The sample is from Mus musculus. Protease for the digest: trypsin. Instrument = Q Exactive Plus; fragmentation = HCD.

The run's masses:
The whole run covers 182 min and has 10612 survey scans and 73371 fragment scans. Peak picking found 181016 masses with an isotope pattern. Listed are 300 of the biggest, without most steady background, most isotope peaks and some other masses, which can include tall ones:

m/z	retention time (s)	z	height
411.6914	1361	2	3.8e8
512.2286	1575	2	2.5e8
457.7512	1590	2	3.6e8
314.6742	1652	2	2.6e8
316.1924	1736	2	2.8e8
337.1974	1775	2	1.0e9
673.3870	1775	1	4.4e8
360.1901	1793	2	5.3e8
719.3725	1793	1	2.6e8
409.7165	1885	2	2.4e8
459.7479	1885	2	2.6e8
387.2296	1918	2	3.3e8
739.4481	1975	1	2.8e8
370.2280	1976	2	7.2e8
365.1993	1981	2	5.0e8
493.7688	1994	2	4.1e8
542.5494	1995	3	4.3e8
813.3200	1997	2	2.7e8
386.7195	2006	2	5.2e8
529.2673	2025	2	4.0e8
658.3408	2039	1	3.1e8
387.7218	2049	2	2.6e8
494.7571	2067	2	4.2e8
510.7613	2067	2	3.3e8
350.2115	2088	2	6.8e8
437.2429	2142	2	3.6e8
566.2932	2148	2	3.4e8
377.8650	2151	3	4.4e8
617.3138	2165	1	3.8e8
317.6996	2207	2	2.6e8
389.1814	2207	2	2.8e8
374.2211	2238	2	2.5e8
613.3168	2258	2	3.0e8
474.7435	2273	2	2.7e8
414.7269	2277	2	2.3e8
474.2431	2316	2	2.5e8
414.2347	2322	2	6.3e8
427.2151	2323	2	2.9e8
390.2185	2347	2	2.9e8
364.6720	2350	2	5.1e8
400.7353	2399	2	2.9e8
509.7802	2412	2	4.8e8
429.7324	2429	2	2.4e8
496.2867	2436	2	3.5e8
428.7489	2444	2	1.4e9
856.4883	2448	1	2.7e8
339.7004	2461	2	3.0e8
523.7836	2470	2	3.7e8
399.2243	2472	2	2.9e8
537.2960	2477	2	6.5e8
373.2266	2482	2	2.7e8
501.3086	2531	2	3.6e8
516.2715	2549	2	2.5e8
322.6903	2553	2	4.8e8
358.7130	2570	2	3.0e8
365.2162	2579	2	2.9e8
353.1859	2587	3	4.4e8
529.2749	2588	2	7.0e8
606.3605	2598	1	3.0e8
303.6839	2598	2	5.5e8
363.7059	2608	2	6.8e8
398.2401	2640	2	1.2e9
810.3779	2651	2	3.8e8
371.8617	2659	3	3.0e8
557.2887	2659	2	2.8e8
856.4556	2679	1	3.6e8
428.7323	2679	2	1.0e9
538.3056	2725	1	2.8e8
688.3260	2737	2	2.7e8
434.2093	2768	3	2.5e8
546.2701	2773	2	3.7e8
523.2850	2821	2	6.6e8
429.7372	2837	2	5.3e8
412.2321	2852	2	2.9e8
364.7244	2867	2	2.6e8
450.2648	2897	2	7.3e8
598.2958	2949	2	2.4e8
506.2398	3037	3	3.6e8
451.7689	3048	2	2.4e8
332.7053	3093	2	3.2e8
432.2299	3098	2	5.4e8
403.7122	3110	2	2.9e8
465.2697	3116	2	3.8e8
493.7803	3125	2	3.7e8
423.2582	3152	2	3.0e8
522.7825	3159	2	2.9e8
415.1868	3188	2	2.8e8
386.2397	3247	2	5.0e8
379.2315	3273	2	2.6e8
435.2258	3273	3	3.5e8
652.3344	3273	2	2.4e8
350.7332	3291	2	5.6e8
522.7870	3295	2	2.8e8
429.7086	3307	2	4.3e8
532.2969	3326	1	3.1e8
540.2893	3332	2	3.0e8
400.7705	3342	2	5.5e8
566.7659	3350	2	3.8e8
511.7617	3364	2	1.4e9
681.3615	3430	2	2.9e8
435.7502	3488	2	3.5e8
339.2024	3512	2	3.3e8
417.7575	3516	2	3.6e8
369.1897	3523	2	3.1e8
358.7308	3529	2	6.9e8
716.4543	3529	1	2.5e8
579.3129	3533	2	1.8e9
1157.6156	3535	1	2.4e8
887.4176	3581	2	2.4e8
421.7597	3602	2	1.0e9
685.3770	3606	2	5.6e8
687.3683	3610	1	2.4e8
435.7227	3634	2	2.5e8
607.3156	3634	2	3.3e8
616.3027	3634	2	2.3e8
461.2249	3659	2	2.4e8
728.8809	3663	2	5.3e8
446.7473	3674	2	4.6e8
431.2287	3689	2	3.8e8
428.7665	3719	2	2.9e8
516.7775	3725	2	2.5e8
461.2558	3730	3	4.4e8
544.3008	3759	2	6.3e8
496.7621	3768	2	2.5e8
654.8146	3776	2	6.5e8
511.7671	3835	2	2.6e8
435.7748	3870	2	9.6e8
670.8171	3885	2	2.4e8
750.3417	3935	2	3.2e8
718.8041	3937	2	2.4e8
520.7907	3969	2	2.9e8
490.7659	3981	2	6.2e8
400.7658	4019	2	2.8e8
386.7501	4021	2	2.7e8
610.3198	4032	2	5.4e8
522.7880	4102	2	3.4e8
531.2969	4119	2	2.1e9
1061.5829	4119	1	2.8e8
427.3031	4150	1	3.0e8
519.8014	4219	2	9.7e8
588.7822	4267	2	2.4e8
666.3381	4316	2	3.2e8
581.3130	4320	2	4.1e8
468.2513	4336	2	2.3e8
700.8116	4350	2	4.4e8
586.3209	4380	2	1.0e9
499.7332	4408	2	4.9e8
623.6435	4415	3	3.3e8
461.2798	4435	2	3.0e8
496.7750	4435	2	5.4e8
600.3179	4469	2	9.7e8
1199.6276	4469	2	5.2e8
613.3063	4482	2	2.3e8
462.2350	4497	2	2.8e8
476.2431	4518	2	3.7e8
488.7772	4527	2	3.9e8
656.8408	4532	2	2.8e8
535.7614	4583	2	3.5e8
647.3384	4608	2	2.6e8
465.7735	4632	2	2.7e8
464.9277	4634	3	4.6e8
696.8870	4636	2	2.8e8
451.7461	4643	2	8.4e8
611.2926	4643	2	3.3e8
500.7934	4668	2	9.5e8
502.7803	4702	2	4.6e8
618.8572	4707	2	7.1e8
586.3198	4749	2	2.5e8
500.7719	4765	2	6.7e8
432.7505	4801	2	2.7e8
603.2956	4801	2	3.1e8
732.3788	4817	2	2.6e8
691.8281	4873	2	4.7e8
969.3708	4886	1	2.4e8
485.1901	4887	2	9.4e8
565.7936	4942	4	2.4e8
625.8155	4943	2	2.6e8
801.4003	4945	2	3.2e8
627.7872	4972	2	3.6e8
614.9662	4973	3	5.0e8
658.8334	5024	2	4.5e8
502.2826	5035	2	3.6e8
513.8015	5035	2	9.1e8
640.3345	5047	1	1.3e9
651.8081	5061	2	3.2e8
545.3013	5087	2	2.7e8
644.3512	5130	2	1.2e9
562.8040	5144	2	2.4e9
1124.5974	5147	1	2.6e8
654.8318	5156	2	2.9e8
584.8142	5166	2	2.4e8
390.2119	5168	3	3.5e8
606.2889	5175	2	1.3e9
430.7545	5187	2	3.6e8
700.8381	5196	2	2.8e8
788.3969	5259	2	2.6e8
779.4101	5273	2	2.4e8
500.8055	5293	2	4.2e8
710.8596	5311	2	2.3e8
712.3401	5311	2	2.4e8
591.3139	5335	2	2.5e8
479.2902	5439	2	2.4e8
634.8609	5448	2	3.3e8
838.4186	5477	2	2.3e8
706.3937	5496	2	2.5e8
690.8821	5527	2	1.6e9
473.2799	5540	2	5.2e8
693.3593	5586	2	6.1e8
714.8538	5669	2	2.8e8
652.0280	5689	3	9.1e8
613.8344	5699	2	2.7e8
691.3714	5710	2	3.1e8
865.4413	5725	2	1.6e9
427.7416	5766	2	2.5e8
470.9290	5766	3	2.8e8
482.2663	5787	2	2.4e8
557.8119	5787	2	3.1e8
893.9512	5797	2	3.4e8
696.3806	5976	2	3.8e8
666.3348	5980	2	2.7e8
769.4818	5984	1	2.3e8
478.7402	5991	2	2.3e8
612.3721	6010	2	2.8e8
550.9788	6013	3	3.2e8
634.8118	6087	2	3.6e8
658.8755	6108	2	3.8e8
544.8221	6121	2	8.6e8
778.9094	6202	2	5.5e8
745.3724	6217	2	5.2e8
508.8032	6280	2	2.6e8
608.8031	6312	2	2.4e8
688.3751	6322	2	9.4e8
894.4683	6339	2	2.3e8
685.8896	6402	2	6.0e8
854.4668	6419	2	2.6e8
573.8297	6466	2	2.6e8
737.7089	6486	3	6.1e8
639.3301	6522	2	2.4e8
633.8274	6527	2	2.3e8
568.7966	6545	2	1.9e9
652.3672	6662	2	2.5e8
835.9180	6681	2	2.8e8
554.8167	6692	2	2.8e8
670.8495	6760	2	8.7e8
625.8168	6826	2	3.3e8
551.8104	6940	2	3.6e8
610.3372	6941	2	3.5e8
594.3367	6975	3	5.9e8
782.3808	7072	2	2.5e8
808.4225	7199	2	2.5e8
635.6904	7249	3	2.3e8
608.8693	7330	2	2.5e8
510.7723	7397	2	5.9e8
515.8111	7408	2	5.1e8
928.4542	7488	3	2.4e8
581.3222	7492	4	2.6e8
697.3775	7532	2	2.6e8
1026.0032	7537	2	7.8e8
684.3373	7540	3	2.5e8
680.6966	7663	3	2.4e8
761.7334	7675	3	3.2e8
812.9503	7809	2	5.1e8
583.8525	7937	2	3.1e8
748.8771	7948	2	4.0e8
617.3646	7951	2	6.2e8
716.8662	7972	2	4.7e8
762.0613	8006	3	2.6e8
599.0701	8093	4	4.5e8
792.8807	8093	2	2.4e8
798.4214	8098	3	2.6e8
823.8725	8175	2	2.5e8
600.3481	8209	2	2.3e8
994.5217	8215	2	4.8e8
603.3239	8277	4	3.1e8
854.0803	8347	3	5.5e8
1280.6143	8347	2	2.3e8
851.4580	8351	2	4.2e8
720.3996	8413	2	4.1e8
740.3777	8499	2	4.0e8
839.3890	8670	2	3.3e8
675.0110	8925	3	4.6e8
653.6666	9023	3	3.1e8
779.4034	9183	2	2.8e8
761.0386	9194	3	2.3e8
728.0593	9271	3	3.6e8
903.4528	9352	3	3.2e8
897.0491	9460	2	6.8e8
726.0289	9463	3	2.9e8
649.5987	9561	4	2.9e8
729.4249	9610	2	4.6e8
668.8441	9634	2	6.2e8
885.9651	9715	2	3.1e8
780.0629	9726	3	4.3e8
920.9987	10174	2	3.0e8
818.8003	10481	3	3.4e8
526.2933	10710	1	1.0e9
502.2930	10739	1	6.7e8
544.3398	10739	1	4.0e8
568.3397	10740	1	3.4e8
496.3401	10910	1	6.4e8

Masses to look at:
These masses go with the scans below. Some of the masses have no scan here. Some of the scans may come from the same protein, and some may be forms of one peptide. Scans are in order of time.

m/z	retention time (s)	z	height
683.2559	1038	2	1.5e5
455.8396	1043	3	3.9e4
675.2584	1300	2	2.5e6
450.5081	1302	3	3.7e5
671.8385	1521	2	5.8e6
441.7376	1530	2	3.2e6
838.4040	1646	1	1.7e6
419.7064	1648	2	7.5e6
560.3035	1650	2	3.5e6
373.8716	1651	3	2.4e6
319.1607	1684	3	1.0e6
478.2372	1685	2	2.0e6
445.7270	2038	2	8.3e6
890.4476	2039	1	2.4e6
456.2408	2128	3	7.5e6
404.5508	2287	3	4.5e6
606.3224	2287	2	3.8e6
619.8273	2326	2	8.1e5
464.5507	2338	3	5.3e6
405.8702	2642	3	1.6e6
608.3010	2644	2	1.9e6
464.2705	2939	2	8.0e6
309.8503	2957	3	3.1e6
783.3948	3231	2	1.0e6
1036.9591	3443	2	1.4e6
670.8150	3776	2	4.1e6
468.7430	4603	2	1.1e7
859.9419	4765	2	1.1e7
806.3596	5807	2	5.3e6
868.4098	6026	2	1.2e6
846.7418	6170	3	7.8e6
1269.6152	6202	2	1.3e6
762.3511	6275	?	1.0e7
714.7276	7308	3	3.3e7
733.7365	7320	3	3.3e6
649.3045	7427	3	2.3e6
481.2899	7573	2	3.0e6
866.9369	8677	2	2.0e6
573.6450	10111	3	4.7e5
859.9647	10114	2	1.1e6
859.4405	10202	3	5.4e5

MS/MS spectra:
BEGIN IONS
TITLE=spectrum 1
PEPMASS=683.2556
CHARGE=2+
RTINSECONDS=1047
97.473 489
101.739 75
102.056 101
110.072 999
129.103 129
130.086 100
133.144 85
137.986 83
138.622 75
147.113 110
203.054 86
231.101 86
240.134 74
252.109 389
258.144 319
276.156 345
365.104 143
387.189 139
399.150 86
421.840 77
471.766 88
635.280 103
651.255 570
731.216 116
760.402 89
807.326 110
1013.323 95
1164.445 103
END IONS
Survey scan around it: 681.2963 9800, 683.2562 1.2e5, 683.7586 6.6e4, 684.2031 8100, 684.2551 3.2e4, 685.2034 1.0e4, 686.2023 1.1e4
Best match: HNM(+15.99)C(+57.02)GDTEEEK [high, 99%]
Source protein: Glutathione S-transferase Mu 5 (Gstm5, P48774)
Fragment assignments:
* 102.056 = immonium E
* 110.072 = immonium H
* 129.103 = y1-H2O
* 130.086 = y1-NH3
* 147.113 = y1
* 252.109 = b2
* 258.144 = y2-H2O
* 276.156 = y2
* 387.189 = y3-H2O
* 399.150 = b3
* 635.280 = y5
* 651.255 = prec-CH4SO++
* 731.216 = b6
* 807.326 = y7
* 1164.445 = y10-CH4SO

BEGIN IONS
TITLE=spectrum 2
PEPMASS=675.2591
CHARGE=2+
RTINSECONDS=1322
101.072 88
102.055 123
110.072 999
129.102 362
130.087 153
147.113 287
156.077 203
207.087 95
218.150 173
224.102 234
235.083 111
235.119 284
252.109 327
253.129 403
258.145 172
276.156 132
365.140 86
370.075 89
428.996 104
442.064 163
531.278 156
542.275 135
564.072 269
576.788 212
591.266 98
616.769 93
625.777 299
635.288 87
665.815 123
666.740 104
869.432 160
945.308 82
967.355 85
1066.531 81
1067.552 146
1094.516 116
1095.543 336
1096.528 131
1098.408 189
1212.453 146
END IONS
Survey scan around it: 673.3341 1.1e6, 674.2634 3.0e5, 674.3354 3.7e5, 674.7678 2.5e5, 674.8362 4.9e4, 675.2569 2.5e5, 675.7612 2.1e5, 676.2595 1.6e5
Against scan 1, the neutral mass is about 15.99 Da lighter. The peaks in common include scan 1's b2, y1, y2 and y5.
Best match: HNMC(+57.02)GDTEEEK [high, 99%]
Source protein: Glutathione S-transferase Mu 5 (Gstm5, P48774)
Fragment assignments:
* 102.055 = immonium E
* 110.072 = immonium H
* 129.102 = y1-H2O
* 130.087 = y1-NH3
* 147.113 = y1
* 235.083 = b2-NH3
* 252.109 = b2
* 258.145 = y2-H2O
* 276.156 = y2
* 365.140 = b3-H2O
* 635.288 = y5
* 666.740 = prec-NH3++
* 945.308 = b8
* 967.355 = y8
* 1098.408 = y9
* 1212.453 = y10

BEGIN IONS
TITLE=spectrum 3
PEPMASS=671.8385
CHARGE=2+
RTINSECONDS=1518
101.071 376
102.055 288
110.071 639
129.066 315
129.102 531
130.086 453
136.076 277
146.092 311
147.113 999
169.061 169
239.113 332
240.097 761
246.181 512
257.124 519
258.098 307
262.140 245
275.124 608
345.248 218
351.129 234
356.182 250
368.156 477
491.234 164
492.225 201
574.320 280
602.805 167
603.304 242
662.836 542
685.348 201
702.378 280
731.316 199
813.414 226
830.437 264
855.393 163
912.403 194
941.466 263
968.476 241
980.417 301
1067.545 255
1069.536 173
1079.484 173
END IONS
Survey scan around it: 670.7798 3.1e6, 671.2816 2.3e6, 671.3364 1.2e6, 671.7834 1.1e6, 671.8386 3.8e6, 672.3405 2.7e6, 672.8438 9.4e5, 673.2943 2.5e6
Best match: QQQQQQNDVVK [high, 99%]
Source protein: Ras-related protein Rab-35 (Rab35, Q6PHN9)
Fragment assignments:
* 101.071 = a1
* 129.102 = y1-H2O
* 130.086 = y1-NH3
* 147.113 = y1
* 239.113 = b2-H2O
* 240.097 = b2-NH3
* 246.181 = y2
* 257.124 = b2
* 345.248 = y3
* 368.156 = b3-NH3
* 574.320 = y5
* 662.836 = prec-H2O++
* 685.348 = y6-NH3
* 702.378 = y6
* 813.414 = y7-NH3
* 830.437 = y7
* 941.466 = y8-NH3
* 980.417 = b8-H2O
* 1069.536 = y9-NH3
* 1079.484 = b9-H2O

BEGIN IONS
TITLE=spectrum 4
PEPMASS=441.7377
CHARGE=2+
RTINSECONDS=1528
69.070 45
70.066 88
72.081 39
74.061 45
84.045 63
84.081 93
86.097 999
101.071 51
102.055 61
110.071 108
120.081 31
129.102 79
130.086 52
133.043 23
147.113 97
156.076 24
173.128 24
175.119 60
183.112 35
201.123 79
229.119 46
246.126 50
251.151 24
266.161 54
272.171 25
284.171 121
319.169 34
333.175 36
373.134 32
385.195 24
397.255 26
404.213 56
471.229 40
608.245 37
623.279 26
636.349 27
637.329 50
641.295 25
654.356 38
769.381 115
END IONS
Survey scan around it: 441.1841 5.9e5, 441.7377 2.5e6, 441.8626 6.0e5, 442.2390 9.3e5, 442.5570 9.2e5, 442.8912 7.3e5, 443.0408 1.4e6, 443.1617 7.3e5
Best match: IDQEIHK [high, 99%]
Source protein: Contactin-associated protein-like 2 (Cntnap2, Q9CPW0)
Fragment assignments:
* 84.045 = immonium E-H2O
* 84.081 = immonium K-NH3
* 86.097 = immonium L/I
* 101.071 = immonium Q
* 102.055 = immonium E
* 110.071 = immonium H
* 129.102 = y1-H2O
* 130.086 = y1-NH3
* 147.113 = y1
* 201.123 = a2
* 229.119 = b2
* 251.151 = IH internal
* 266.161 = y2-H2O
* 284.171 = y2
* 319.169 = y5-NH3++
* 373.134 = DQE internal
* 385.195 = y6++
* 397.255 = y3
* 636.349 = y5-H2O
* 637.329 = y5-NH3
* 654.356 = y5
* 769.381 = y6

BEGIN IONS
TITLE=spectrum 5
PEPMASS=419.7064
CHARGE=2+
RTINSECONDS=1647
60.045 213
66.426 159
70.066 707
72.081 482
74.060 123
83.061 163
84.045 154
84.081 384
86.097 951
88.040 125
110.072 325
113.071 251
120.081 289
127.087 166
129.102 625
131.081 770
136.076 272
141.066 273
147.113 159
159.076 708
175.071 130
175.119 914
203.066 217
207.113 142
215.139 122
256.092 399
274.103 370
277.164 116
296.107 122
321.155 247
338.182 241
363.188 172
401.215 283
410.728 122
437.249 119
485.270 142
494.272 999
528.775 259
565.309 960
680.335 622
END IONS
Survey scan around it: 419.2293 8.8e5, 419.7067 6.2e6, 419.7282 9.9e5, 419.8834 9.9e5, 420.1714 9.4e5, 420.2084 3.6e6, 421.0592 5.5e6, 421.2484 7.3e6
Best match: ASDAGVYR [high, 99%]
Source protein: a variant or close relative of Versican core protein (Vcan, Q62059)
Fragment assignments:
* 60.045 = immonium S
* 72.081 = immonium V
* 88.040 = immonium D
* 131.081 = a2
* 136.076 = immonium Y
* 141.066 = b2-H2O
* 159.076 = b2
* 175.071 = SD-CO internal
* 175.119 = y1
* 203.066 = SD internal
* 256.092 = b3-H2O
* 274.103 = b3
* 321.155 = y2-NH3
* 338.182 = y2
* 437.249 = y3
* 494.272 = y4
* 565.309 = y5
* 680.335 = y6

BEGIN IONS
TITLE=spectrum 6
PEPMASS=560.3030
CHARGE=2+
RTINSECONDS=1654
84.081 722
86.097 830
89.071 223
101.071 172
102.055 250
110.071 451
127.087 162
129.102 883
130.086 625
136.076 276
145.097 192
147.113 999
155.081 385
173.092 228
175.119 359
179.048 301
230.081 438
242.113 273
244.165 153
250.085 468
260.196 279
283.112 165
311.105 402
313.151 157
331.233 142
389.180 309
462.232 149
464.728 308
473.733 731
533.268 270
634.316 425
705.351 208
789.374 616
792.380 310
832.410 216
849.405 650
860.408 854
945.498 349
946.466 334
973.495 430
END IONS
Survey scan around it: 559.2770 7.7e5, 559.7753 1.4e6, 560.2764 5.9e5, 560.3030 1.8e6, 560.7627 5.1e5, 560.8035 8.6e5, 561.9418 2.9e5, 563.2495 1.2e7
Best match: VRTESSEALK [fairly high, 90%]
Source protein: Microtubule-associated protein 1A (Map1a, Q9QYR6)
Fragment assignments:
* 84.081 = immonium K-NH3
* 86.097 = immonium L/I
* 102.055 = immonium E
* 129.102 = y1-H2O
* 130.086 = y1-NH3
* 147.113 = y1
* 260.196 = y2
* 331.233 = y3
* 789.374 = b7
* 832.410 = a8
* 860.408 = b8
* 945.498 = a9
* 973.495 = b9

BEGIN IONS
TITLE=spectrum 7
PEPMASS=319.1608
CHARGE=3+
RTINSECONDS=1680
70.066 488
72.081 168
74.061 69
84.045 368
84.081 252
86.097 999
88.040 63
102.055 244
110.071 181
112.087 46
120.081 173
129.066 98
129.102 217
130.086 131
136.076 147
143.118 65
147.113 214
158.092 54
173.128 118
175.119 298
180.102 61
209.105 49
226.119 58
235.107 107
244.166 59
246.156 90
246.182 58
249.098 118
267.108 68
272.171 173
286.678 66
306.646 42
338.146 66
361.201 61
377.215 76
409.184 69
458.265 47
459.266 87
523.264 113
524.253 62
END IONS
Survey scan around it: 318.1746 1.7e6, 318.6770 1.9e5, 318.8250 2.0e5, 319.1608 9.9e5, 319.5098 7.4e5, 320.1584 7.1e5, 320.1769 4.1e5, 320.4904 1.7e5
Best match: EC(+57.02)LAHTPK [medium, 80%]; alternatively another sequence or form [very low, 20%]
Source protein: Glutathione S-transferase omega-1 (Gsto1, O09131), if the peptide is right
Fragment assignments:
* 70.066 = immonium P
* 74.061 = y1++
* 84.045 = immonium E-H2O
* 84.081 = immonium K-NH3
* 86.097 = immonium L/I
* 102.055 = a1
* 110.071 = immonium H
* 129.102 = y1-H2O
* 130.086 = y1-NH3
* 147.113 = y1
* 209.105 = AH internal
* 244.166 = y2

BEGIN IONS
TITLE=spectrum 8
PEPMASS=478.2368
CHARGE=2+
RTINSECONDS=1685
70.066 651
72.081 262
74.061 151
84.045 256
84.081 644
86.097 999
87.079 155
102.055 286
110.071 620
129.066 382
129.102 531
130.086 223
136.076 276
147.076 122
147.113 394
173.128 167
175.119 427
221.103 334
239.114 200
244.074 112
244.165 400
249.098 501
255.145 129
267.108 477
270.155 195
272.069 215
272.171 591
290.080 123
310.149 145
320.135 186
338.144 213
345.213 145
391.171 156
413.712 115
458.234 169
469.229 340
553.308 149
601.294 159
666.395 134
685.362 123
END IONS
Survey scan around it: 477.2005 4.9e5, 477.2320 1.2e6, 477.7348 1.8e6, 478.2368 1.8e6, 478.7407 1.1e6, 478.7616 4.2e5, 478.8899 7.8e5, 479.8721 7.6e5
Best match: EC(+57.02)LAHTPK [high, 99%]
Source protein: Glutathione S-transferase omega-1 (Gsto1, O09131)
Fragment assignments:
* 70.066 = immonium P
* 74.061 = immonium T
* 84.045 = immonium E-H2O
* 84.081 = immonium K-NH3
* 86.097 = immonium L/I
* 102.055 = a1
* 110.071 = immonium H
* 129.102 = y1-H2O
* 130.086 = y1-NH3
* 147.113 = y1
* 221.103 = HT-H2O internal
* 239.114 = HT internal
* 244.165 = y2
* 272.069 = b2-H2O
* 290.080 = b2
* 310.149 = AHT internal
* 345.213 = y3
* 413.712 = y7++
* 469.229 = prec-H2O++
* 553.308 = y5
* 666.395 = y6

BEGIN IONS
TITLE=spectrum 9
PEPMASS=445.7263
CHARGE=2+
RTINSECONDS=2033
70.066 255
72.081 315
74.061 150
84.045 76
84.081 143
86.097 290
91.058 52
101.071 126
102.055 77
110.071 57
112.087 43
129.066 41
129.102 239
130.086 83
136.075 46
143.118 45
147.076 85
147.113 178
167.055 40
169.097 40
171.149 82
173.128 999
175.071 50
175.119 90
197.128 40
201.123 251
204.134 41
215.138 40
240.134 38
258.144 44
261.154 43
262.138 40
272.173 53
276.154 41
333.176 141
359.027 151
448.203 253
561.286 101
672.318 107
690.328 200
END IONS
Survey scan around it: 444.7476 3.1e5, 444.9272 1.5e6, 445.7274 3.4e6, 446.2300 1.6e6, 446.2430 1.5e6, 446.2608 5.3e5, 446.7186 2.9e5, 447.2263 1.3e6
Best match: TVEIN(+0.98)GEK [high, 99%]
Source protein: Ras-related protein Rab-35 (Rab35, Q6PHN9) (or a close relative)
Fragment assignments:
* 72.081 = immonium V
* 74.061 = a1
* 84.045 = immonium E-H2O
* 84.081 = immonium K-NH3
* 86.097 = immonium L/I
* 102.055 = immonium E
* 129.102 = y1-H2O
* 130.086 = y1-NH3
* 147.113 = y1
* 173.128 = a2
* 201.123 = b2
* 258.144 = y2-H2O
* 276.154 = y2
* 333.176 = y3
* 448.203 = y4
* 561.286 = y5
* 672.318 = y6-H2O
* 690.328 = y6

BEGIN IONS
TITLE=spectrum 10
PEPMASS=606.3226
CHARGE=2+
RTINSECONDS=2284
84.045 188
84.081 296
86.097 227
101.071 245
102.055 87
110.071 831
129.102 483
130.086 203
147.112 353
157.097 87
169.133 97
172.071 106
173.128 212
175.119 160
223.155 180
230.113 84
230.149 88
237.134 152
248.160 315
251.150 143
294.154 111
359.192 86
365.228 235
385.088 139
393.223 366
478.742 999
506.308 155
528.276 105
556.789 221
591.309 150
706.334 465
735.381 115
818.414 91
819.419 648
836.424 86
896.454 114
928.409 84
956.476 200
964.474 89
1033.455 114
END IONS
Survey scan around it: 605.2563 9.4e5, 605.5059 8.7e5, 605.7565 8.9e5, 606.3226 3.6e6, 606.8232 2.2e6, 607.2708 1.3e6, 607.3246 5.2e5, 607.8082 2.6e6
Best match: VGVHIN(+0.98)NTQTK [fairly high, 90%]; alternatively VGVHINN(+0.98)TQTK [very low, 5%]
The fragments leave the site open.
Source protein: Contactin-associated protein-like 2 (Cntnap2, Q9CPW0)
Fragment assignments under the best match:
* 84.045 = immonium Q-NH3
* 84.081 = immonium K-NH3
* 86.097 = immonium L/I
* 101.071 = immonium Q
* 110.071 = immonium H
* 129.102 = a2
* 130.086 = y1-NH3
* 147.112 = y1
* 157.097 = b2
* 223.155 = HI-CO internal
* 230.113 = TQ internal
* 230.149 = y2-H2O
* 237.134 = VH internal
* 248.160 = y2
* 251.150 = HI internal
* 294.154 = GVH internal
* 359.192 = y3-NH3
* 365.228 = a4
* 393.223 = b4
* 478.742 = y8++
* 506.308 = b5
* 528.276 = y9++
* 556.789 = y10++
* 591.309 = y5
* 706.334 = y6
* 735.381 = b7
* 818.414 = b8-H2O
* 819.419 = y7
* 836.424 = b8
* 956.476 = y8
* 964.474 = b9

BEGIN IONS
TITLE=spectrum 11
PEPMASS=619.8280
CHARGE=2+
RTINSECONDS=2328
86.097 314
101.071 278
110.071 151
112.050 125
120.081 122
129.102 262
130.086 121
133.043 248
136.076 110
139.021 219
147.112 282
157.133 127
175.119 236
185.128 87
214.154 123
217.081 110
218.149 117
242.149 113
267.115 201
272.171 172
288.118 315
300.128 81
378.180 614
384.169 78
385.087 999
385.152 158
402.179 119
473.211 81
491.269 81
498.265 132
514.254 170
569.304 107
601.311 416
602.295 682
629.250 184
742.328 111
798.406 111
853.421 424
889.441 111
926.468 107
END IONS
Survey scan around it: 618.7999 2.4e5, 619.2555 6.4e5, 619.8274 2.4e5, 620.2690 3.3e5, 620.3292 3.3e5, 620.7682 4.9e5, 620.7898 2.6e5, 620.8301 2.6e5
Best match: ALQQTQAPEPR [fairly high, 95%]
Source protein: Microtubule-associated protein 1A (Map1a, Q9QYR6)
Fragment assignments:
* 86.097 = immonium L/I
* 101.071 = immonium Q
* 157.133 = a2
* 175.119 = y1
* 185.128 = b2
* 272.171 = y2
* 498.265 = y4
* 569.304 = y5
* 798.406 = y7
* 926.468 = y8

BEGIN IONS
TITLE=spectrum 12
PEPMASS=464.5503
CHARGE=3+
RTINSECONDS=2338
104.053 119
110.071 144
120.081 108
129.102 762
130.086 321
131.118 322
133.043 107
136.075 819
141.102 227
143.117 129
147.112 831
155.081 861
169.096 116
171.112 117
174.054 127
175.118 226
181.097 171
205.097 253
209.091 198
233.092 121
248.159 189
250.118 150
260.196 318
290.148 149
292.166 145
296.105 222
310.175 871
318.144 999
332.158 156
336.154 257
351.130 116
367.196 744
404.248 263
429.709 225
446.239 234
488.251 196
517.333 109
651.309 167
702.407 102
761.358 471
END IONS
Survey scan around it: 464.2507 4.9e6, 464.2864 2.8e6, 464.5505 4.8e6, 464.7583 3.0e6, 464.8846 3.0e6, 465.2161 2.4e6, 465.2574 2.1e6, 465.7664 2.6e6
Best match: LC(+57.02)YNSNHENLK [low, 50%]; alternatively another sequence or form [low, 50%]
Source protein: Glutathione S-transferase Mu 5 (Gstm5, P48774), if the peptide is right
Fragment assignments:
* 110.071 = immonium H
* 129.102 = y1-H2O
* 130.086 = y1-NH3
* 133.043 = immonium C(cam)
* 136.075 = immonium Y
* 147.112 = y1
* 260.196 = y2

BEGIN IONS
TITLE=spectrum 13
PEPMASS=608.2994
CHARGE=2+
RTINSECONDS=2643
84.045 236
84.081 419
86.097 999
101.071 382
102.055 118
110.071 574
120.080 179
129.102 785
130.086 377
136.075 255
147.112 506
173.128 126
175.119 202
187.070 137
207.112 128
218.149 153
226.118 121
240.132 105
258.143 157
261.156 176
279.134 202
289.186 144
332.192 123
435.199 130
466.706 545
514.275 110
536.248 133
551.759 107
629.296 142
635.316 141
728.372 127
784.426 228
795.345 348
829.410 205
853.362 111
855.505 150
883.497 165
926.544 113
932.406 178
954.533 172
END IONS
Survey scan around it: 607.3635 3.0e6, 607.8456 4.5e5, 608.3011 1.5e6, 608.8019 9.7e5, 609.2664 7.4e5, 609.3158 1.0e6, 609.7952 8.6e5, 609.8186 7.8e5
Best match: LGIHC(+57.02)VTC(+57.02)QK [fairly high, 90%]
Source protein: Serine/threonine-protein kinase BRSK2 (Brsk2, Q69Z98)
Fragment assignments:
* 84.045 = immonium Q-NH3
* 84.081 = immonium K-NH3
* 86.097 = immonium L/I
* 101.071 = immonium Q
* 110.071 = immonium H
* 129.102 = y1-H2O
* 130.086 = y1-NH3
* 147.112 = y1
* 258.143 = y2-NH3
* 435.199 = y3
* 466.706 = y7++
* 536.248 = y4
* 551.759 = y9++
* 635.316 = y5
* 795.345 = y6
* 932.406 = y7

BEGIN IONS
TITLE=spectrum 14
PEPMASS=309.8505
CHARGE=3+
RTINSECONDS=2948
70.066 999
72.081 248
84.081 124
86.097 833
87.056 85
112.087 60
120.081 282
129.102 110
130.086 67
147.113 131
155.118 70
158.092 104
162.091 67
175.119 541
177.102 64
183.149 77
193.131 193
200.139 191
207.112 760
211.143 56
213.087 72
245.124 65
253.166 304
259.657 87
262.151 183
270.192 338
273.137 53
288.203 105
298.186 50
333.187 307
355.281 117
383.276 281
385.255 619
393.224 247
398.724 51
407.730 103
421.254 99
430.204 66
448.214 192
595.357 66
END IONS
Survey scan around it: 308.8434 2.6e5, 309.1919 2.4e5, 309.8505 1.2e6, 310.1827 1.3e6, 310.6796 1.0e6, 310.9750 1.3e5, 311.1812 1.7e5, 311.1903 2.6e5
Best match: LRLPDASR [high, 99%]
Source protein: Microtubule-associated protein 1A (Map1a, Q9QYR6)
Fragment assignments:
* 70.066 = immonium P
* 86.097 = immonium L/I
* 112.087 = immonium R-NH3
* 158.092 = y1-NH3
* 175.119 = y1
* 183.149 = LP-CO internal
* 211.143 = LP internal
* 213.087 = PD internal
* 245.124 = y2-NH3
* 253.166 = b2-NH3
* 262.151 = y2
* 270.192 = b2
* 273.137 = y5++
* 333.187 = y3
* 355.281 = a3
* 383.276 = b3
* 398.724 = y7-H2O++
* 407.730 = y7++
* 430.204 = y4-H2O
* 448.214 = y4
* 595.357 = b5

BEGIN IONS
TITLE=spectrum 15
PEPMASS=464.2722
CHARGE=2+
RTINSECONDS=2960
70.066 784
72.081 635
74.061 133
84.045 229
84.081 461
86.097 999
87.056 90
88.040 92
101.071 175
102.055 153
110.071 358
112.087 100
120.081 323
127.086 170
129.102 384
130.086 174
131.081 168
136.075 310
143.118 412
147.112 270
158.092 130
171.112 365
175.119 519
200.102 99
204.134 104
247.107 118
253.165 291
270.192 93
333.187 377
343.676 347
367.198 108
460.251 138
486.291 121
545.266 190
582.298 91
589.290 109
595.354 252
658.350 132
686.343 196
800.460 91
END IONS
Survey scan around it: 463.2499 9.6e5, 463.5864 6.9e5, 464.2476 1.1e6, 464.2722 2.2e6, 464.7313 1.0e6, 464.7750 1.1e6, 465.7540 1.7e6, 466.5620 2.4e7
The same neutral mass as scan 14, in a different charge state and at about the same time. Recurring here: that scan's b2, b5, y1 and y3.
Best match: LRLPDASR [fairly high, 95%]
Source protein: Microtubule-associated protein 1A (Map1a, Q9QYR6)
Fragment assignments:
* 70.066 = immonium P
* 86.097 = immonium L/I
* 88.040 = immonium D
* 112.087 = immonium R-NH3
* 158.092 = y1-NH3
* 175.119 = y1
* 253.165 = b2-NH3
* 270.192 = b2
* 333.187 = y3
* 545.266 = y5
* 595.354 = b5
* 658.350 = y6

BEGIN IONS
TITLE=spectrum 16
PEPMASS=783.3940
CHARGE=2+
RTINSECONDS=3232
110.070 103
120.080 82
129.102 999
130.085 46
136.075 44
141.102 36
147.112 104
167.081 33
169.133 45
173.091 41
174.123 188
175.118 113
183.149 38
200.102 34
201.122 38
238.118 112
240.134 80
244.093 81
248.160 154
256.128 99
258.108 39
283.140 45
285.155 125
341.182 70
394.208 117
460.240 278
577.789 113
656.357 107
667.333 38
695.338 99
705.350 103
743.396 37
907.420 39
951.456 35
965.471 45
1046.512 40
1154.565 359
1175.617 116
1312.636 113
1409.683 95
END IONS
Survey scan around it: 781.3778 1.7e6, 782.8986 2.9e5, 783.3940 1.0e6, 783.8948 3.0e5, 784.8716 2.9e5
Best match: (+57.02)-VPSAPGQESPVPDTK [fairly high, 90%]
Source protein: Microtubule-associated protein 1A (Map1a, Q9QYR6)
Fragment assignments:
* 129.102 = a1
* 130.085 = y1-NH3
* 147.112 = y1
* 238.118 = PSA-H2O internal
* 248.160 = y2
* 256.128 = PSA internal
* 258.108 = QE internal
* 283.140 = PGQ internal
* 341.182 = b3
* 394.208 = b4-H2O
* 460.240 = y4
* 577.789 = y11++
* 656.357 = y6
* 705.350 = y14++
* 743.396 = y7
* 1154.565 = y11
* 1312.636 = y13
* 1409.683 = y14

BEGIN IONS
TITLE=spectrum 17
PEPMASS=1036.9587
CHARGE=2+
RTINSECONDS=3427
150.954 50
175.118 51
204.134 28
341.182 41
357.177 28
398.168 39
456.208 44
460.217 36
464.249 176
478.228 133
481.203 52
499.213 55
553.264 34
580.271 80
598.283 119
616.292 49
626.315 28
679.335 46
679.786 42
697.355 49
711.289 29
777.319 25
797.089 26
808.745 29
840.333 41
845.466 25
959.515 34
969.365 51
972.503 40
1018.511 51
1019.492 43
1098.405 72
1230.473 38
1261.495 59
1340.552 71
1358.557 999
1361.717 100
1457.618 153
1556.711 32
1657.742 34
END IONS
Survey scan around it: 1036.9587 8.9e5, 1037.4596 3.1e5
Best match: AADGTTVVPPEEEEEEEGGK [fairly high, 90%]
Source protein: FERM, ARHGEF and pleckstrin domain-containing protein 1 (Farp1, F8VPU2)
Fragment assignments:
* 204.134 = y2
* 398.168 = b5-H2O
* 499.213 = b6-H2O
* 598.283 = b7-H2O
* 616.292 = b7
* 679.786 = y12++
* 697.355 = b8-H2O
* 777.319 = y7
* 1261.495 = y11
* 1340.552 = y12-H2O
* 1358.557 = y12
* 1457.618 = y13
* 1556.711 = y14
* 1657.742 = y15

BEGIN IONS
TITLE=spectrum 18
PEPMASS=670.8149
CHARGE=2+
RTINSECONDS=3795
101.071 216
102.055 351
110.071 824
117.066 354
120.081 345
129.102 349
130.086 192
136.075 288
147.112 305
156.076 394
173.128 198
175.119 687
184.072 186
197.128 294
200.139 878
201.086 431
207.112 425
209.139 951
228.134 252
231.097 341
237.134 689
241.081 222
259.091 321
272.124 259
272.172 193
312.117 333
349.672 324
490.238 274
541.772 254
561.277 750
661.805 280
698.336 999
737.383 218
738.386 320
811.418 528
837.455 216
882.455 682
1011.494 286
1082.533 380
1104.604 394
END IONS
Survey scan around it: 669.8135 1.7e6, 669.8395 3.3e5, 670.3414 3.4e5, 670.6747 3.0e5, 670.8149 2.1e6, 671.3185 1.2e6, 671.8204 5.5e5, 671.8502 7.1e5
Best match: EEAEALHAWER [high, 99%]
Source protein: Microtubule-associated protein 1A (Map1a, Q9QYR6)
Fragment assignments:
* 102.055 = a1
* 110.071 = immonium H
* 175.119 = y1
* 201.086 = EA internal
* 231.097 = a2
* 241.081 = b2-H2O
* 259.091 = b2
* 272.124 = AEA internal
* 312.117 = b3-H2O
* 349.672 = y5++
* 490.238 = y3
* 541.772 = y9++
* 561.277 = y4
* 661.805 = prec-H2O++
* 698.336 = y5
* 811.418 = y6
* 882.455 = y7
* 1011.494 = y8
* 1082.533 = y9

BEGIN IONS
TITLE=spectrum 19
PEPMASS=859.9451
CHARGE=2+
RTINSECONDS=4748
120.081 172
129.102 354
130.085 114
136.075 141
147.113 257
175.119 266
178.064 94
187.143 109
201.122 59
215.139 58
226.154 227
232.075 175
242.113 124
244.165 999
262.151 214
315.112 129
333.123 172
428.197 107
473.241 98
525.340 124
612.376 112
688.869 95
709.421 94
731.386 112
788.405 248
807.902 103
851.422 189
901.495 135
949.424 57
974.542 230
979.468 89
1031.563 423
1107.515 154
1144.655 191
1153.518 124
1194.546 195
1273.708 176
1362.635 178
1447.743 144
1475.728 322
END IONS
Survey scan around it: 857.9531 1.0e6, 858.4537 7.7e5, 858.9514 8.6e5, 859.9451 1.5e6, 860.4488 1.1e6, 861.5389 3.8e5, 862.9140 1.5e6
Best match: AC(+57.02)TLELGPHQSPALPK [high, 99%]
Source protein: FERM, ARHGEF and pleckstrin domain-containing protein 1 (Farp1, F8VPU2)
Fragment assignments:
* 129.102 = y1-H2O
* 130.085 = y1-NH3
* 147.113 = y1
* 187.143 = TL-CO internal
* 215.139 = TL internal
* 226.154 = y2-H2O
* 232.075 = b2
* 244.165 = y2
* 315.112 = b3-H2O
* 333.123 = b3
* 428.197 = b4-H2O
* 525.340 = y5
* 612.376 = y6
* 974.542 = y9
* 979.468 = b9
* 1031.563 = y10
* 1107.515 = b10
* 1144.655 = y11
* 1194.546 = b11
* 1362.635 = b13
* 1447.743 = a14
* 1475.728 = b14

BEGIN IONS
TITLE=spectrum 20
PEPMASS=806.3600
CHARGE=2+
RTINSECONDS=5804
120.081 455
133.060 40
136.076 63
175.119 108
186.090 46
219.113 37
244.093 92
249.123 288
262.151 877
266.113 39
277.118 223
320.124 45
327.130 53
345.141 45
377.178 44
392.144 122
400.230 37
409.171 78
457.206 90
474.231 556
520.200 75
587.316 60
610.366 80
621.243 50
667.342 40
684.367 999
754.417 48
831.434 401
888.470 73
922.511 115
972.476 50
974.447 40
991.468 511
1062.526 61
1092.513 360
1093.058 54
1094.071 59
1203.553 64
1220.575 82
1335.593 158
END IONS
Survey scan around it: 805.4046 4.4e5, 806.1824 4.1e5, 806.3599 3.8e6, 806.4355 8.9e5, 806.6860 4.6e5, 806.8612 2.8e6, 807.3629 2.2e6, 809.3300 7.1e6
Best match: FEN(+0.98)QTC(+57.02)FPLPDSR [high, 99%]
Source protein: Versican core protein (Vcan, Q62059)
Fragment assignments:
* 120.081 = immonium F
* 175.119 = y1
* 244.093 = N(+0.98)Q internal
* 249.123 = a2
* 262.151 = y2
* 277.118 = b2
* 327.130 = N(+0.98)QT-H2O internal
* 345.141 = N(+0.98)QT internal
* 377.178 = y3
* 392.144 = b3
* 457.206 = y4-NH3
* 474.231 = y4
* 520.200 = b4
* 587.316 = y5
* 667.342 = y6-NH3
* 684.367 = y6
* 831.434 = y7
* 974.447 = y8-NH3
* 991.468 = y8
* 1092.513 = y9
* 1203.553 = y10-NH3
* 1220.575 = y10
* 1335.593 = y11

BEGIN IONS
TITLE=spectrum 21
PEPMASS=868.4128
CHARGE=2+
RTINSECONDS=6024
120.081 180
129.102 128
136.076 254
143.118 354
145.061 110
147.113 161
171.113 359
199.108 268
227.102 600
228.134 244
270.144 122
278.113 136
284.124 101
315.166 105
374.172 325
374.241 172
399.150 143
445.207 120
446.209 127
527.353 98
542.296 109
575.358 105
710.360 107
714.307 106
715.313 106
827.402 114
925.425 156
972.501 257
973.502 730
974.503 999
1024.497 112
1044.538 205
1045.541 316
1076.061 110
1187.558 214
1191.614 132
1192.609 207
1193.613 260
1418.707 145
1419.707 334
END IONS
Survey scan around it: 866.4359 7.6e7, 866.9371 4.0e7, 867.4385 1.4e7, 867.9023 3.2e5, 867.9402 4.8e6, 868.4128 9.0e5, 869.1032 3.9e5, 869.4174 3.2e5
Best match: SAYNIYVSESFQEAK [fairly high, 90%]
Source protein: Transcription factor A, mitochondrial (Tfam, P40630)
Fragment assignments:
* 120.081 = immonium F
* 129.102 = y1-H2O
* 136.076 = immonium Y
* 147.113 = y1
* 925.425 = y8
* 1024.497 = y9
* 1187.558 = y10

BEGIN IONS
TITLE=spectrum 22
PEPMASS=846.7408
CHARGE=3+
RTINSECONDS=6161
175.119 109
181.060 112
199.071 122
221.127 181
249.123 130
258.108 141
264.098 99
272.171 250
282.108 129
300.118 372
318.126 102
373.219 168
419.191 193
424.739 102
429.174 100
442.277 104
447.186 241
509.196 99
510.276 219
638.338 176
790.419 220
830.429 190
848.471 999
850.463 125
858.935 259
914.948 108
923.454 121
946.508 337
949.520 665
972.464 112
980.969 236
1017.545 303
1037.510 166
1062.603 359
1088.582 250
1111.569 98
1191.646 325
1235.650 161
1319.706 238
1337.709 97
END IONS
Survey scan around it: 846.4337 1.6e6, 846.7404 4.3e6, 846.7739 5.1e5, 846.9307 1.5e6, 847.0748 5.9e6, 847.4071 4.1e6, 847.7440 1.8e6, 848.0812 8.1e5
Best match: ESTFLDEGPNEQEITPLQHTPR [high, 99%]
Source protein: Microtubule-associated protein 1A (Map1a, Q9QYR6)
Fragment assignments:
* 175.119 = y1
* 199.071 = b2-H2O
* 221.127 = TF-CO internal
* 249.123 = TF internal
* 258.108 = EQ internal
* 272.171 = y2
* 300.118 = b3-H2O
* 318.126 = b3
* 373.219 = y3
* 424.739 = y7++
* 447.186 = b4-H2O
* 510.276 = y4
* 638.338 = y5
* 830.429 = y14++
* 848.471 = y7
* 858.935 = y15++
* 914.948 = y16-NH3++
* 923.454 = y16++
* 949.520 = y8
* 972.464 = y17-NH3++
* 980.969 = y17++
* 1037.510 = y18++
* 1062.603 = y9
* 1191.646 = y10
* 1319.706 = y11

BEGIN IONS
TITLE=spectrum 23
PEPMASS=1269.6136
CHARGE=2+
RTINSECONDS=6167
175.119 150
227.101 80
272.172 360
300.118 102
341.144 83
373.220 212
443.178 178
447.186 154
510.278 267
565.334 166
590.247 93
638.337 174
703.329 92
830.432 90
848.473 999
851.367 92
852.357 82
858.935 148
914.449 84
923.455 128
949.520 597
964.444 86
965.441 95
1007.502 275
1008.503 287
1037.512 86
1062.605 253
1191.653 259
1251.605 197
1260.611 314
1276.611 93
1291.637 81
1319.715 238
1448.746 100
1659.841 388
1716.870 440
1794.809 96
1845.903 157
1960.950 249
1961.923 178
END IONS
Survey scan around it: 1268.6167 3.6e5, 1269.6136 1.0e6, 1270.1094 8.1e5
The same neutral mass as scan 22, at another charge and at about the same time. Recurring here: that scan's y8, y9, y10, y11, y14++, y15++, y16++ and y18++.
Best match: ESTFLDEGPNEQEITPLQHTPR [high, 99%]
Source protein: Microtubule-associated protein 1A (Map1a, Q9QYR6)
Fragment assignments:
* 175.119 = y1
* 272.172 = y2
* 300.118 = b3-H2O
* 341.144 = PNE internal
* 373.220 = y3
* 447.186 = b4-H2O
* 510.278 = y4
* 638.337 = y5
* 830.432 = y14++
* 848.473 = y7
* 858.935 = y15++
* 914.449 = y16-H2O++
* 923.455 = y16++
* 949.520 = y8
* 1037.512 = y18++
* 1062.605 = y9
* 1191.653 = y10
* 1260.611 = prec-H2O++
* 1319.715 = y11
* 1448.746 = y12
* 1659.841 = y14
* 1716.870 = y15
* 1845.903 = y16
* 1960.950 = y17

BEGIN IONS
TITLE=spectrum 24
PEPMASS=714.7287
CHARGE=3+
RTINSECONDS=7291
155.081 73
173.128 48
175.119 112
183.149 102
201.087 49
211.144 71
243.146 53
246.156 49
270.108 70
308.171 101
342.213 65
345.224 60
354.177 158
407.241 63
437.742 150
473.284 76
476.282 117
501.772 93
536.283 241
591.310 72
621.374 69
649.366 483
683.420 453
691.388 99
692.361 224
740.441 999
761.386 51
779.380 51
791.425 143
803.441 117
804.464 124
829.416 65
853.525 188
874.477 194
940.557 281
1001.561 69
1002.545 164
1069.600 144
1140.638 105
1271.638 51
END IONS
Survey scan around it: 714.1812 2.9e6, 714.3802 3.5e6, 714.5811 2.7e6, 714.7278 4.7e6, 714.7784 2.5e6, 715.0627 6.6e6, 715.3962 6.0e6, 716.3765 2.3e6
Best match: GIHVEIPGAQAESLGPLQVAR [high, 99%]
Source protein: Electron transfer flavoprotein subunit beta (Etfb, Q9DCW4)
Fragment assignments:
* 155.081 = PG internal
* 175.119 = y1
* 183.149 = IP-CO internal
* 201.087 = AE internal
* 211.144 = IP internal
* 246.156 = y2
* 308.171 = b3
* 342.213 = y6++
* 345.224 = y3
* 354.177 = PGAQ internal
* 407.241 = b4
* 437.742 = b9++
* 473.284 = y4
* 501.772 = b10++
* 536.283 = b5
* 621.374 = a6
* 649.366 = b6
* 683.420 = y6
* 740.441 = y7
* 803.441 = b8
* 853.525 = y8
* 874.477 = b9
* 940.557 = y9
* 1002.545 = b10
* 1069.600 = y10
* 1140.638 = y11
* 1271.638 = b13-H2O

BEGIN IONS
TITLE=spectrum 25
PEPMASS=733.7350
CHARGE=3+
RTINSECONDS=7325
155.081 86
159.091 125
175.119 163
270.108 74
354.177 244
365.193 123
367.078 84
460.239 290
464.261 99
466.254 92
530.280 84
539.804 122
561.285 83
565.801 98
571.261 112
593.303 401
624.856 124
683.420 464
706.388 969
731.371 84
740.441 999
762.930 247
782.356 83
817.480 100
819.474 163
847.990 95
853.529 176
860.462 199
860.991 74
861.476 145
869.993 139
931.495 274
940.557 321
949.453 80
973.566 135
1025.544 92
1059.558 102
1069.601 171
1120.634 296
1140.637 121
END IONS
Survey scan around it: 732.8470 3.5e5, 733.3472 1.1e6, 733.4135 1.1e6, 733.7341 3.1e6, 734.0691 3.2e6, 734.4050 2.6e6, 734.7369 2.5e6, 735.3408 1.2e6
Best match: (+57.02)-GIHVEIPGAQAESLGPLQVAR [low, 45%]; alternatively GIH(+57.02)VEIPGAQAESLGPLQVAR [very low, 25%]; alternatively another sequence or form [very low, 30%]
The fragments leave the site open.
Source protein: Electron transfer flavoprotein subunit beta (Etfb, Q9DCW4), if the peptide is right
Fragment assignments under the best match:
* 155.081 = PG internal
* 175.119 = y1
* 354.177 = PGAQ internal
* 365.193 = b3
* 464.261 = b4
* 466.254 = b9++
* 530.280 = b10++
* 565.801 = b11++
* 593.303 = b5
* 683.420 = y6
* 706.388 = b6
* 740.441 = y7
* 853.529 = y8
* 860.462 = b8
* 931.495 = b9
* 940.557 = y9
* 1059.558 = b10
* 1069.601 = y10
* 1140.637 = y11

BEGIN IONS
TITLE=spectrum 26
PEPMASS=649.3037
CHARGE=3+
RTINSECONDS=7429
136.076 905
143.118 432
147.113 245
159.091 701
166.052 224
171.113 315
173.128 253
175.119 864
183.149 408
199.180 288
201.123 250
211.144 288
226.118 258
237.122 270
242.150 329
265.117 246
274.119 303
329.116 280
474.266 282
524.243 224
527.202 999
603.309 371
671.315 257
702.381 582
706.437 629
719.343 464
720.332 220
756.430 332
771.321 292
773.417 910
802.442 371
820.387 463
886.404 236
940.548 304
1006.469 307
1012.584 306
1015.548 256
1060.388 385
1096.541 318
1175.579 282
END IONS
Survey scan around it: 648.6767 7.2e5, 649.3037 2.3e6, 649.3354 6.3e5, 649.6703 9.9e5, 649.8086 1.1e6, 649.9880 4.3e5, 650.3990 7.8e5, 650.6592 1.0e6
Best match: (+57.02)-HSMNPFC(+57.02)EIAVEEAVR [low, 45%]; alternatively H(+57.02)SMNPFC(+57.02)EIAVEEAVR [very low, 25%]; alternatively another sequence or form [very low, 30%]
The fragments leave the site open.
Source protein: Electron transfer flavoprotein subunit beta (Etfb, Q9DCW4), if the peptide is right
Fragment assignments under the best match:
* 175.119 = y1
* 474.266 = y4
* 527.202 = b4
* 603.309 = y5
* 702.381 = y6
* 771.321 = b6
* 773.417 = y7
* 886.404 = b15++
* 1015.548 = y9
* 1060.388 = b8
* 1175.579 = y10

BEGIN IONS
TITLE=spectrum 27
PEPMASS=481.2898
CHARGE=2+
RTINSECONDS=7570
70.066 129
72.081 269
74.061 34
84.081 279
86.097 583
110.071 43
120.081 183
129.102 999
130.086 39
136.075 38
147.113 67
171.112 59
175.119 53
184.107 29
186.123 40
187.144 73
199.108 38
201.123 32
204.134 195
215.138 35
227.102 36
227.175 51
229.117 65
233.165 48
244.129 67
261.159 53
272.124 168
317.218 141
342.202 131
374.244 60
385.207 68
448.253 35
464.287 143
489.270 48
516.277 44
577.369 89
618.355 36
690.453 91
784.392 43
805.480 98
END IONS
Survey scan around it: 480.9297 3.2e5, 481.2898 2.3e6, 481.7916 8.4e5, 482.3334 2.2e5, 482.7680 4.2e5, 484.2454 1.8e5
Best match: (+57.02)-VDLLFLGK [fairly high, 90%]
Source protein: Electron transfer flavoprotein subunit beta (Etfb, Q9DCW4)
Fragment assignments:
* 72.081 = immonium V
* 84.081 = immonium K-NH3
* 86.097 = immonium L/I
* 120.081 = immonium F
* 129.102 = a1
* 130.086 = y1-NH3
* 147.113 = y1
* 171.112 = LG internal
* 186.123 = y2-H2O
* 201.123 = DL-CO internal
* 204.134 = y2
* 227.175 = LL internal
* 229.117 = DL internal
* 233.165 = LF-CO internal
* 244.129 = a2
* 261.159 = LF internal
* 272.124 = b2
* 317.218 = y3
* 342.202 = DLL internal
* 374.244 = LLF internal
* 385.207 = b3
* 464.287 = y4
* 489.270 = DLLF internal
* 577.369 = y5
* 690.453 = y6
* 805.480 = y7

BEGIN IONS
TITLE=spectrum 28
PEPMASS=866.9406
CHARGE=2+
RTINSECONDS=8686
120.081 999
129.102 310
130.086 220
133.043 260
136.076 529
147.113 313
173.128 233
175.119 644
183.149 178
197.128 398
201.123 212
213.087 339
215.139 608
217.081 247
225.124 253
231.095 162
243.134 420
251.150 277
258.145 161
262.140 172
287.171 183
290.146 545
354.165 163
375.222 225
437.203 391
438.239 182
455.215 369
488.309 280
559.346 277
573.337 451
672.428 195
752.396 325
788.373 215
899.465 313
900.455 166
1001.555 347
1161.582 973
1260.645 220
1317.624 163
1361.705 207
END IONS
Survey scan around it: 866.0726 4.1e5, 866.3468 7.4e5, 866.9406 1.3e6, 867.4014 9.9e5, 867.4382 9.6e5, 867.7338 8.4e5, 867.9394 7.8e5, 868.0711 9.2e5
Best match: ELETVC(+57.02)N(+0.98)DVLALLDK [fairly high, 95%]
Source protein: 14-3-3 protein eta (Ywhah, P68510)
Fragment assignments:
* 129.102 = y1-H2O
* 130.086 = y1-NH3
* 133.043 = immonium C(cam)
* 147.113 = y1
* 215.139 = a2
* 225.124 = b2-H2O
* 243.134 = b2
* 262.140 = y2
* 354.165 = b3-H2O
* 375.222 = y3
* 455.215 = b4-H2O
* 488.309 = y4
* 559.346 = y5
* 672.428 = y6
* 1001.555 = y9
* 1161.582 = y10
* 1260.645 = y11
* 1361.705 = y12

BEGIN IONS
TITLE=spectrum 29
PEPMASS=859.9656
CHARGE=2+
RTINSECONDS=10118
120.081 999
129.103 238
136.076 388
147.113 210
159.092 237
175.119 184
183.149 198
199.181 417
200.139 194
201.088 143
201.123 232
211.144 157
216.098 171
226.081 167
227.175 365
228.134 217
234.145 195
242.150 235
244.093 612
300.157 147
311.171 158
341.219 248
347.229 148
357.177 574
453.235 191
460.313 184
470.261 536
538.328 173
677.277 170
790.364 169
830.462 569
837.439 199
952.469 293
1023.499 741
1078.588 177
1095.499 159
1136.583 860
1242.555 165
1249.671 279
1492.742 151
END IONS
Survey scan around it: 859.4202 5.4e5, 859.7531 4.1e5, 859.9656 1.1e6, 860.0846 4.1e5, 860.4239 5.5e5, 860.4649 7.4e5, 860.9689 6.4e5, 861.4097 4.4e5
Best match: LLNEIIADFDDLLSK [high, 99%]
Source protein: Adenylate cyclase type 2 (Adcy2, Q80TL1)
Fragment assignments:
* 120.081 = immonium F
* 129.103 = y1-H2O
* 147.113 = y1
* 199.181 = a2
* 200.139 = LN-CO internal
* 201.123 = LS internal
* 216.098 = NE-CO internal
* 226.081 = NE-H2O internal
* 227.175 = b2
* 228.134 = LN internal
* 234.145 = y2
* 244.093 = NE internal
* 300.157 = IAD internal
* 341.219 = b3
* 347.229 = y3
* 357.177 = LNE internal
* 453.235 = b4-NH3
* 460.313 = y4
* 470.261 = b4
* 837.439 = y7
* 952.469 = y8
* 1023.499 = y9
* 1136.583 = y10
* 1249.671 = y11
* 1492.742 = y13

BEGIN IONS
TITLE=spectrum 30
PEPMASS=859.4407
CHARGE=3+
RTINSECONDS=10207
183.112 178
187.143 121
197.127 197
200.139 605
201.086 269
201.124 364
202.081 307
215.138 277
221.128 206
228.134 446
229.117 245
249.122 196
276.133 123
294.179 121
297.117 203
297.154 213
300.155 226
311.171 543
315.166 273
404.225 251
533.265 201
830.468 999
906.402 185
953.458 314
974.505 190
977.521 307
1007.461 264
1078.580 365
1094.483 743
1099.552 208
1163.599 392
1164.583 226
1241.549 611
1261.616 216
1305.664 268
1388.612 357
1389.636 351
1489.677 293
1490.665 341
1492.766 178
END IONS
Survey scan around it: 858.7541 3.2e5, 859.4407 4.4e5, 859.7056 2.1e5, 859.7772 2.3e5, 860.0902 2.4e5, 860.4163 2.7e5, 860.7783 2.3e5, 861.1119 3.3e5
Best match: NSIFQLMIHTLDPLAEELGSYGK [low, 60%]; alternatively another sequence or form [low, 40%]
Source protein: Sodium/potassium/calcium exchanger 2 (Slc24a2, Q8BUN9), if the peptide is right
Fragment assignments:
* 202.081 = b2
* 297.154 = b3-H2O
* 315.166 = b3
* 953.458 = y9
* 1163.599 = y11
* 1261.616 = y12-NH3
* 1492.766 = y14

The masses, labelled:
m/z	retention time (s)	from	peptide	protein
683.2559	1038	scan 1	HNM(+15.99)C(+57.02)GDTEEEK	Gstm5
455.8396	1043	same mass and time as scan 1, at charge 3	HNM(+15.99)C(+57.02)GDTEEEK	Gstm5
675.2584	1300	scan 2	HNMC(+57.02)GDTEEEK	Gstm5
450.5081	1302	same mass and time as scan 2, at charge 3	HNMC(+57.02)GDTEEEK	Gstm5
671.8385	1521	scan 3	QQQQQQNDVVK	Rab35
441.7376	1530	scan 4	IDQEIHK	Cntnap2
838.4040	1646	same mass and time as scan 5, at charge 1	ASDAGVYR	a variant or close relative of Vcan
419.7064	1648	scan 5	ASDAGVYR	a variant or close relative of Vcan
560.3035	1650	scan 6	VRTESSEALK	Map1a
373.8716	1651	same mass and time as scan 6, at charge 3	VRTESSEALK	Map1a
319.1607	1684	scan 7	EC(+57.02)LAHTPK (uncertain)	Gsto1, if the peptide is right
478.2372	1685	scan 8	EC(+57.02)LAHTPK	Gsto1
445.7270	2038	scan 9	TVEIN(+0.98)GEK	Rab35 (or a close relative)
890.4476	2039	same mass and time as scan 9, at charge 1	TVEIN(+0.98)GEK	Rab35 (or a close relative)
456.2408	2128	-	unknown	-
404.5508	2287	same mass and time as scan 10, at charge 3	VGVHIN(+0.98)NTQTK (site uncertain)	Cntnap2
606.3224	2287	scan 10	VGVHIN(+0.98)NTQTK (site uncertain)	Cntnap2
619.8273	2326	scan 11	ALQQTQAPEPR	Map1a
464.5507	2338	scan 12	LC(+57.02)YNSNHENLK (uncertain)	Gstm5, if the peptide is right
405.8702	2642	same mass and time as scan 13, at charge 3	LGIHC(+57.02)VTC(+57.02)QK	Brsk2
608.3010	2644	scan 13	LGIHC(+57.02)VTC(+57.02)QK	Brsk2
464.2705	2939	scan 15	LRLPDASR	Map1a
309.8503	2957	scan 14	LRLPDASR	Map1a
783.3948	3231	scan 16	(+57.02)-VPSAPGQESPVPDTK	Map1a
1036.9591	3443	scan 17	AADGTTVVPPEEEEEEEGGK	Farp1
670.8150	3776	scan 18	EEAEALHAWER	Map1a
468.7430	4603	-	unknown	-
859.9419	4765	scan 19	AC(+57.02)TLELGPHQSPALPK	Farp1
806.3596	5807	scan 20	FEN(+0.98)QTC(+57.02)FPLPDSR	Vcan
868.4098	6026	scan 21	SAYNIYVSESFQEAK	Tfam
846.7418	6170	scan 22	ESTFLDEGPNEQEITPLQHTPR	Map1a
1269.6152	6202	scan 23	ESTFLDEGPNEQEITPLQHTPR	Map1a
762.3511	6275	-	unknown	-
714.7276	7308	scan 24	GIHVEIPGAQAESLGPLQVAR	Etfb
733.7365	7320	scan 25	(+57.02)-GIHVEIPGAQAESLGPLQVAR (only a guess)	Etfb, if the peptide is right
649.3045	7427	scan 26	(+57.02)-HSMNPFC(+57.02)EIAVEEAVR (only a guess)	Etfb, if the peptide is right
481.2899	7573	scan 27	(+57.02)-VDLLFLGK	Etfb
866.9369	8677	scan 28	ELETVC(+57.02)N(+0.98)DVLALLDK	Ywhah
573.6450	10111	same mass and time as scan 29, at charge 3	LLNEIIADFDDLLSK	Adcy2
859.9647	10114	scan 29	LLNEIIADFDDLLSK	Adcy2
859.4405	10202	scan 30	NSIFQLMIHTLDPLAEELGSYGK (uncertain)	Slc24a2, if the peptide is right

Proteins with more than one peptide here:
- Scans 3 and 9: 2 peptides of Ras-related protein Rab-35 (Rab35, Q6PHN9). These scans cover residues 49-56 and 179-189 of its 201 residues. 1 of the peptides could also come from a close relative.
- Scans 4 and 10: 2 peptides of Contactin-associated protein-like 2 (Cntnap2, Q9CPW0). These scans cover residues 431-441 and 1164-1170 of its 1332 residues.
- Scans 5 and 20: 2 peptides of Versican core protein (Vcan, Q62059) or of its close relatives.
- Scans 6, 11, 14, 15, 16, 18, 22 and 23: 6 peptides of Microtubule-associated protein 1A (Map1a, Q9QYR6). These scans cover residues 143-150, 380-389, 1440-1450, 1698-1719, 1781-1795 and 2358-2368 of its 2776 residues.
- Scans 17 and 19: 2 peptides of FERM, ARHGEF and pleckstrin domain-containing protein 1 (Farp1, F8VPU2). These scans cover residues 417-432 and 439-458 of its 1048 residues.
- Scans 24 and 27: 2 peptides of Electron transfer flavoprotein subunit beta (Etfb, Q9DCW4). These scans cover residues 86-106 and 117-124 of its 255 residues. Scans 25 and 26 may belong here too.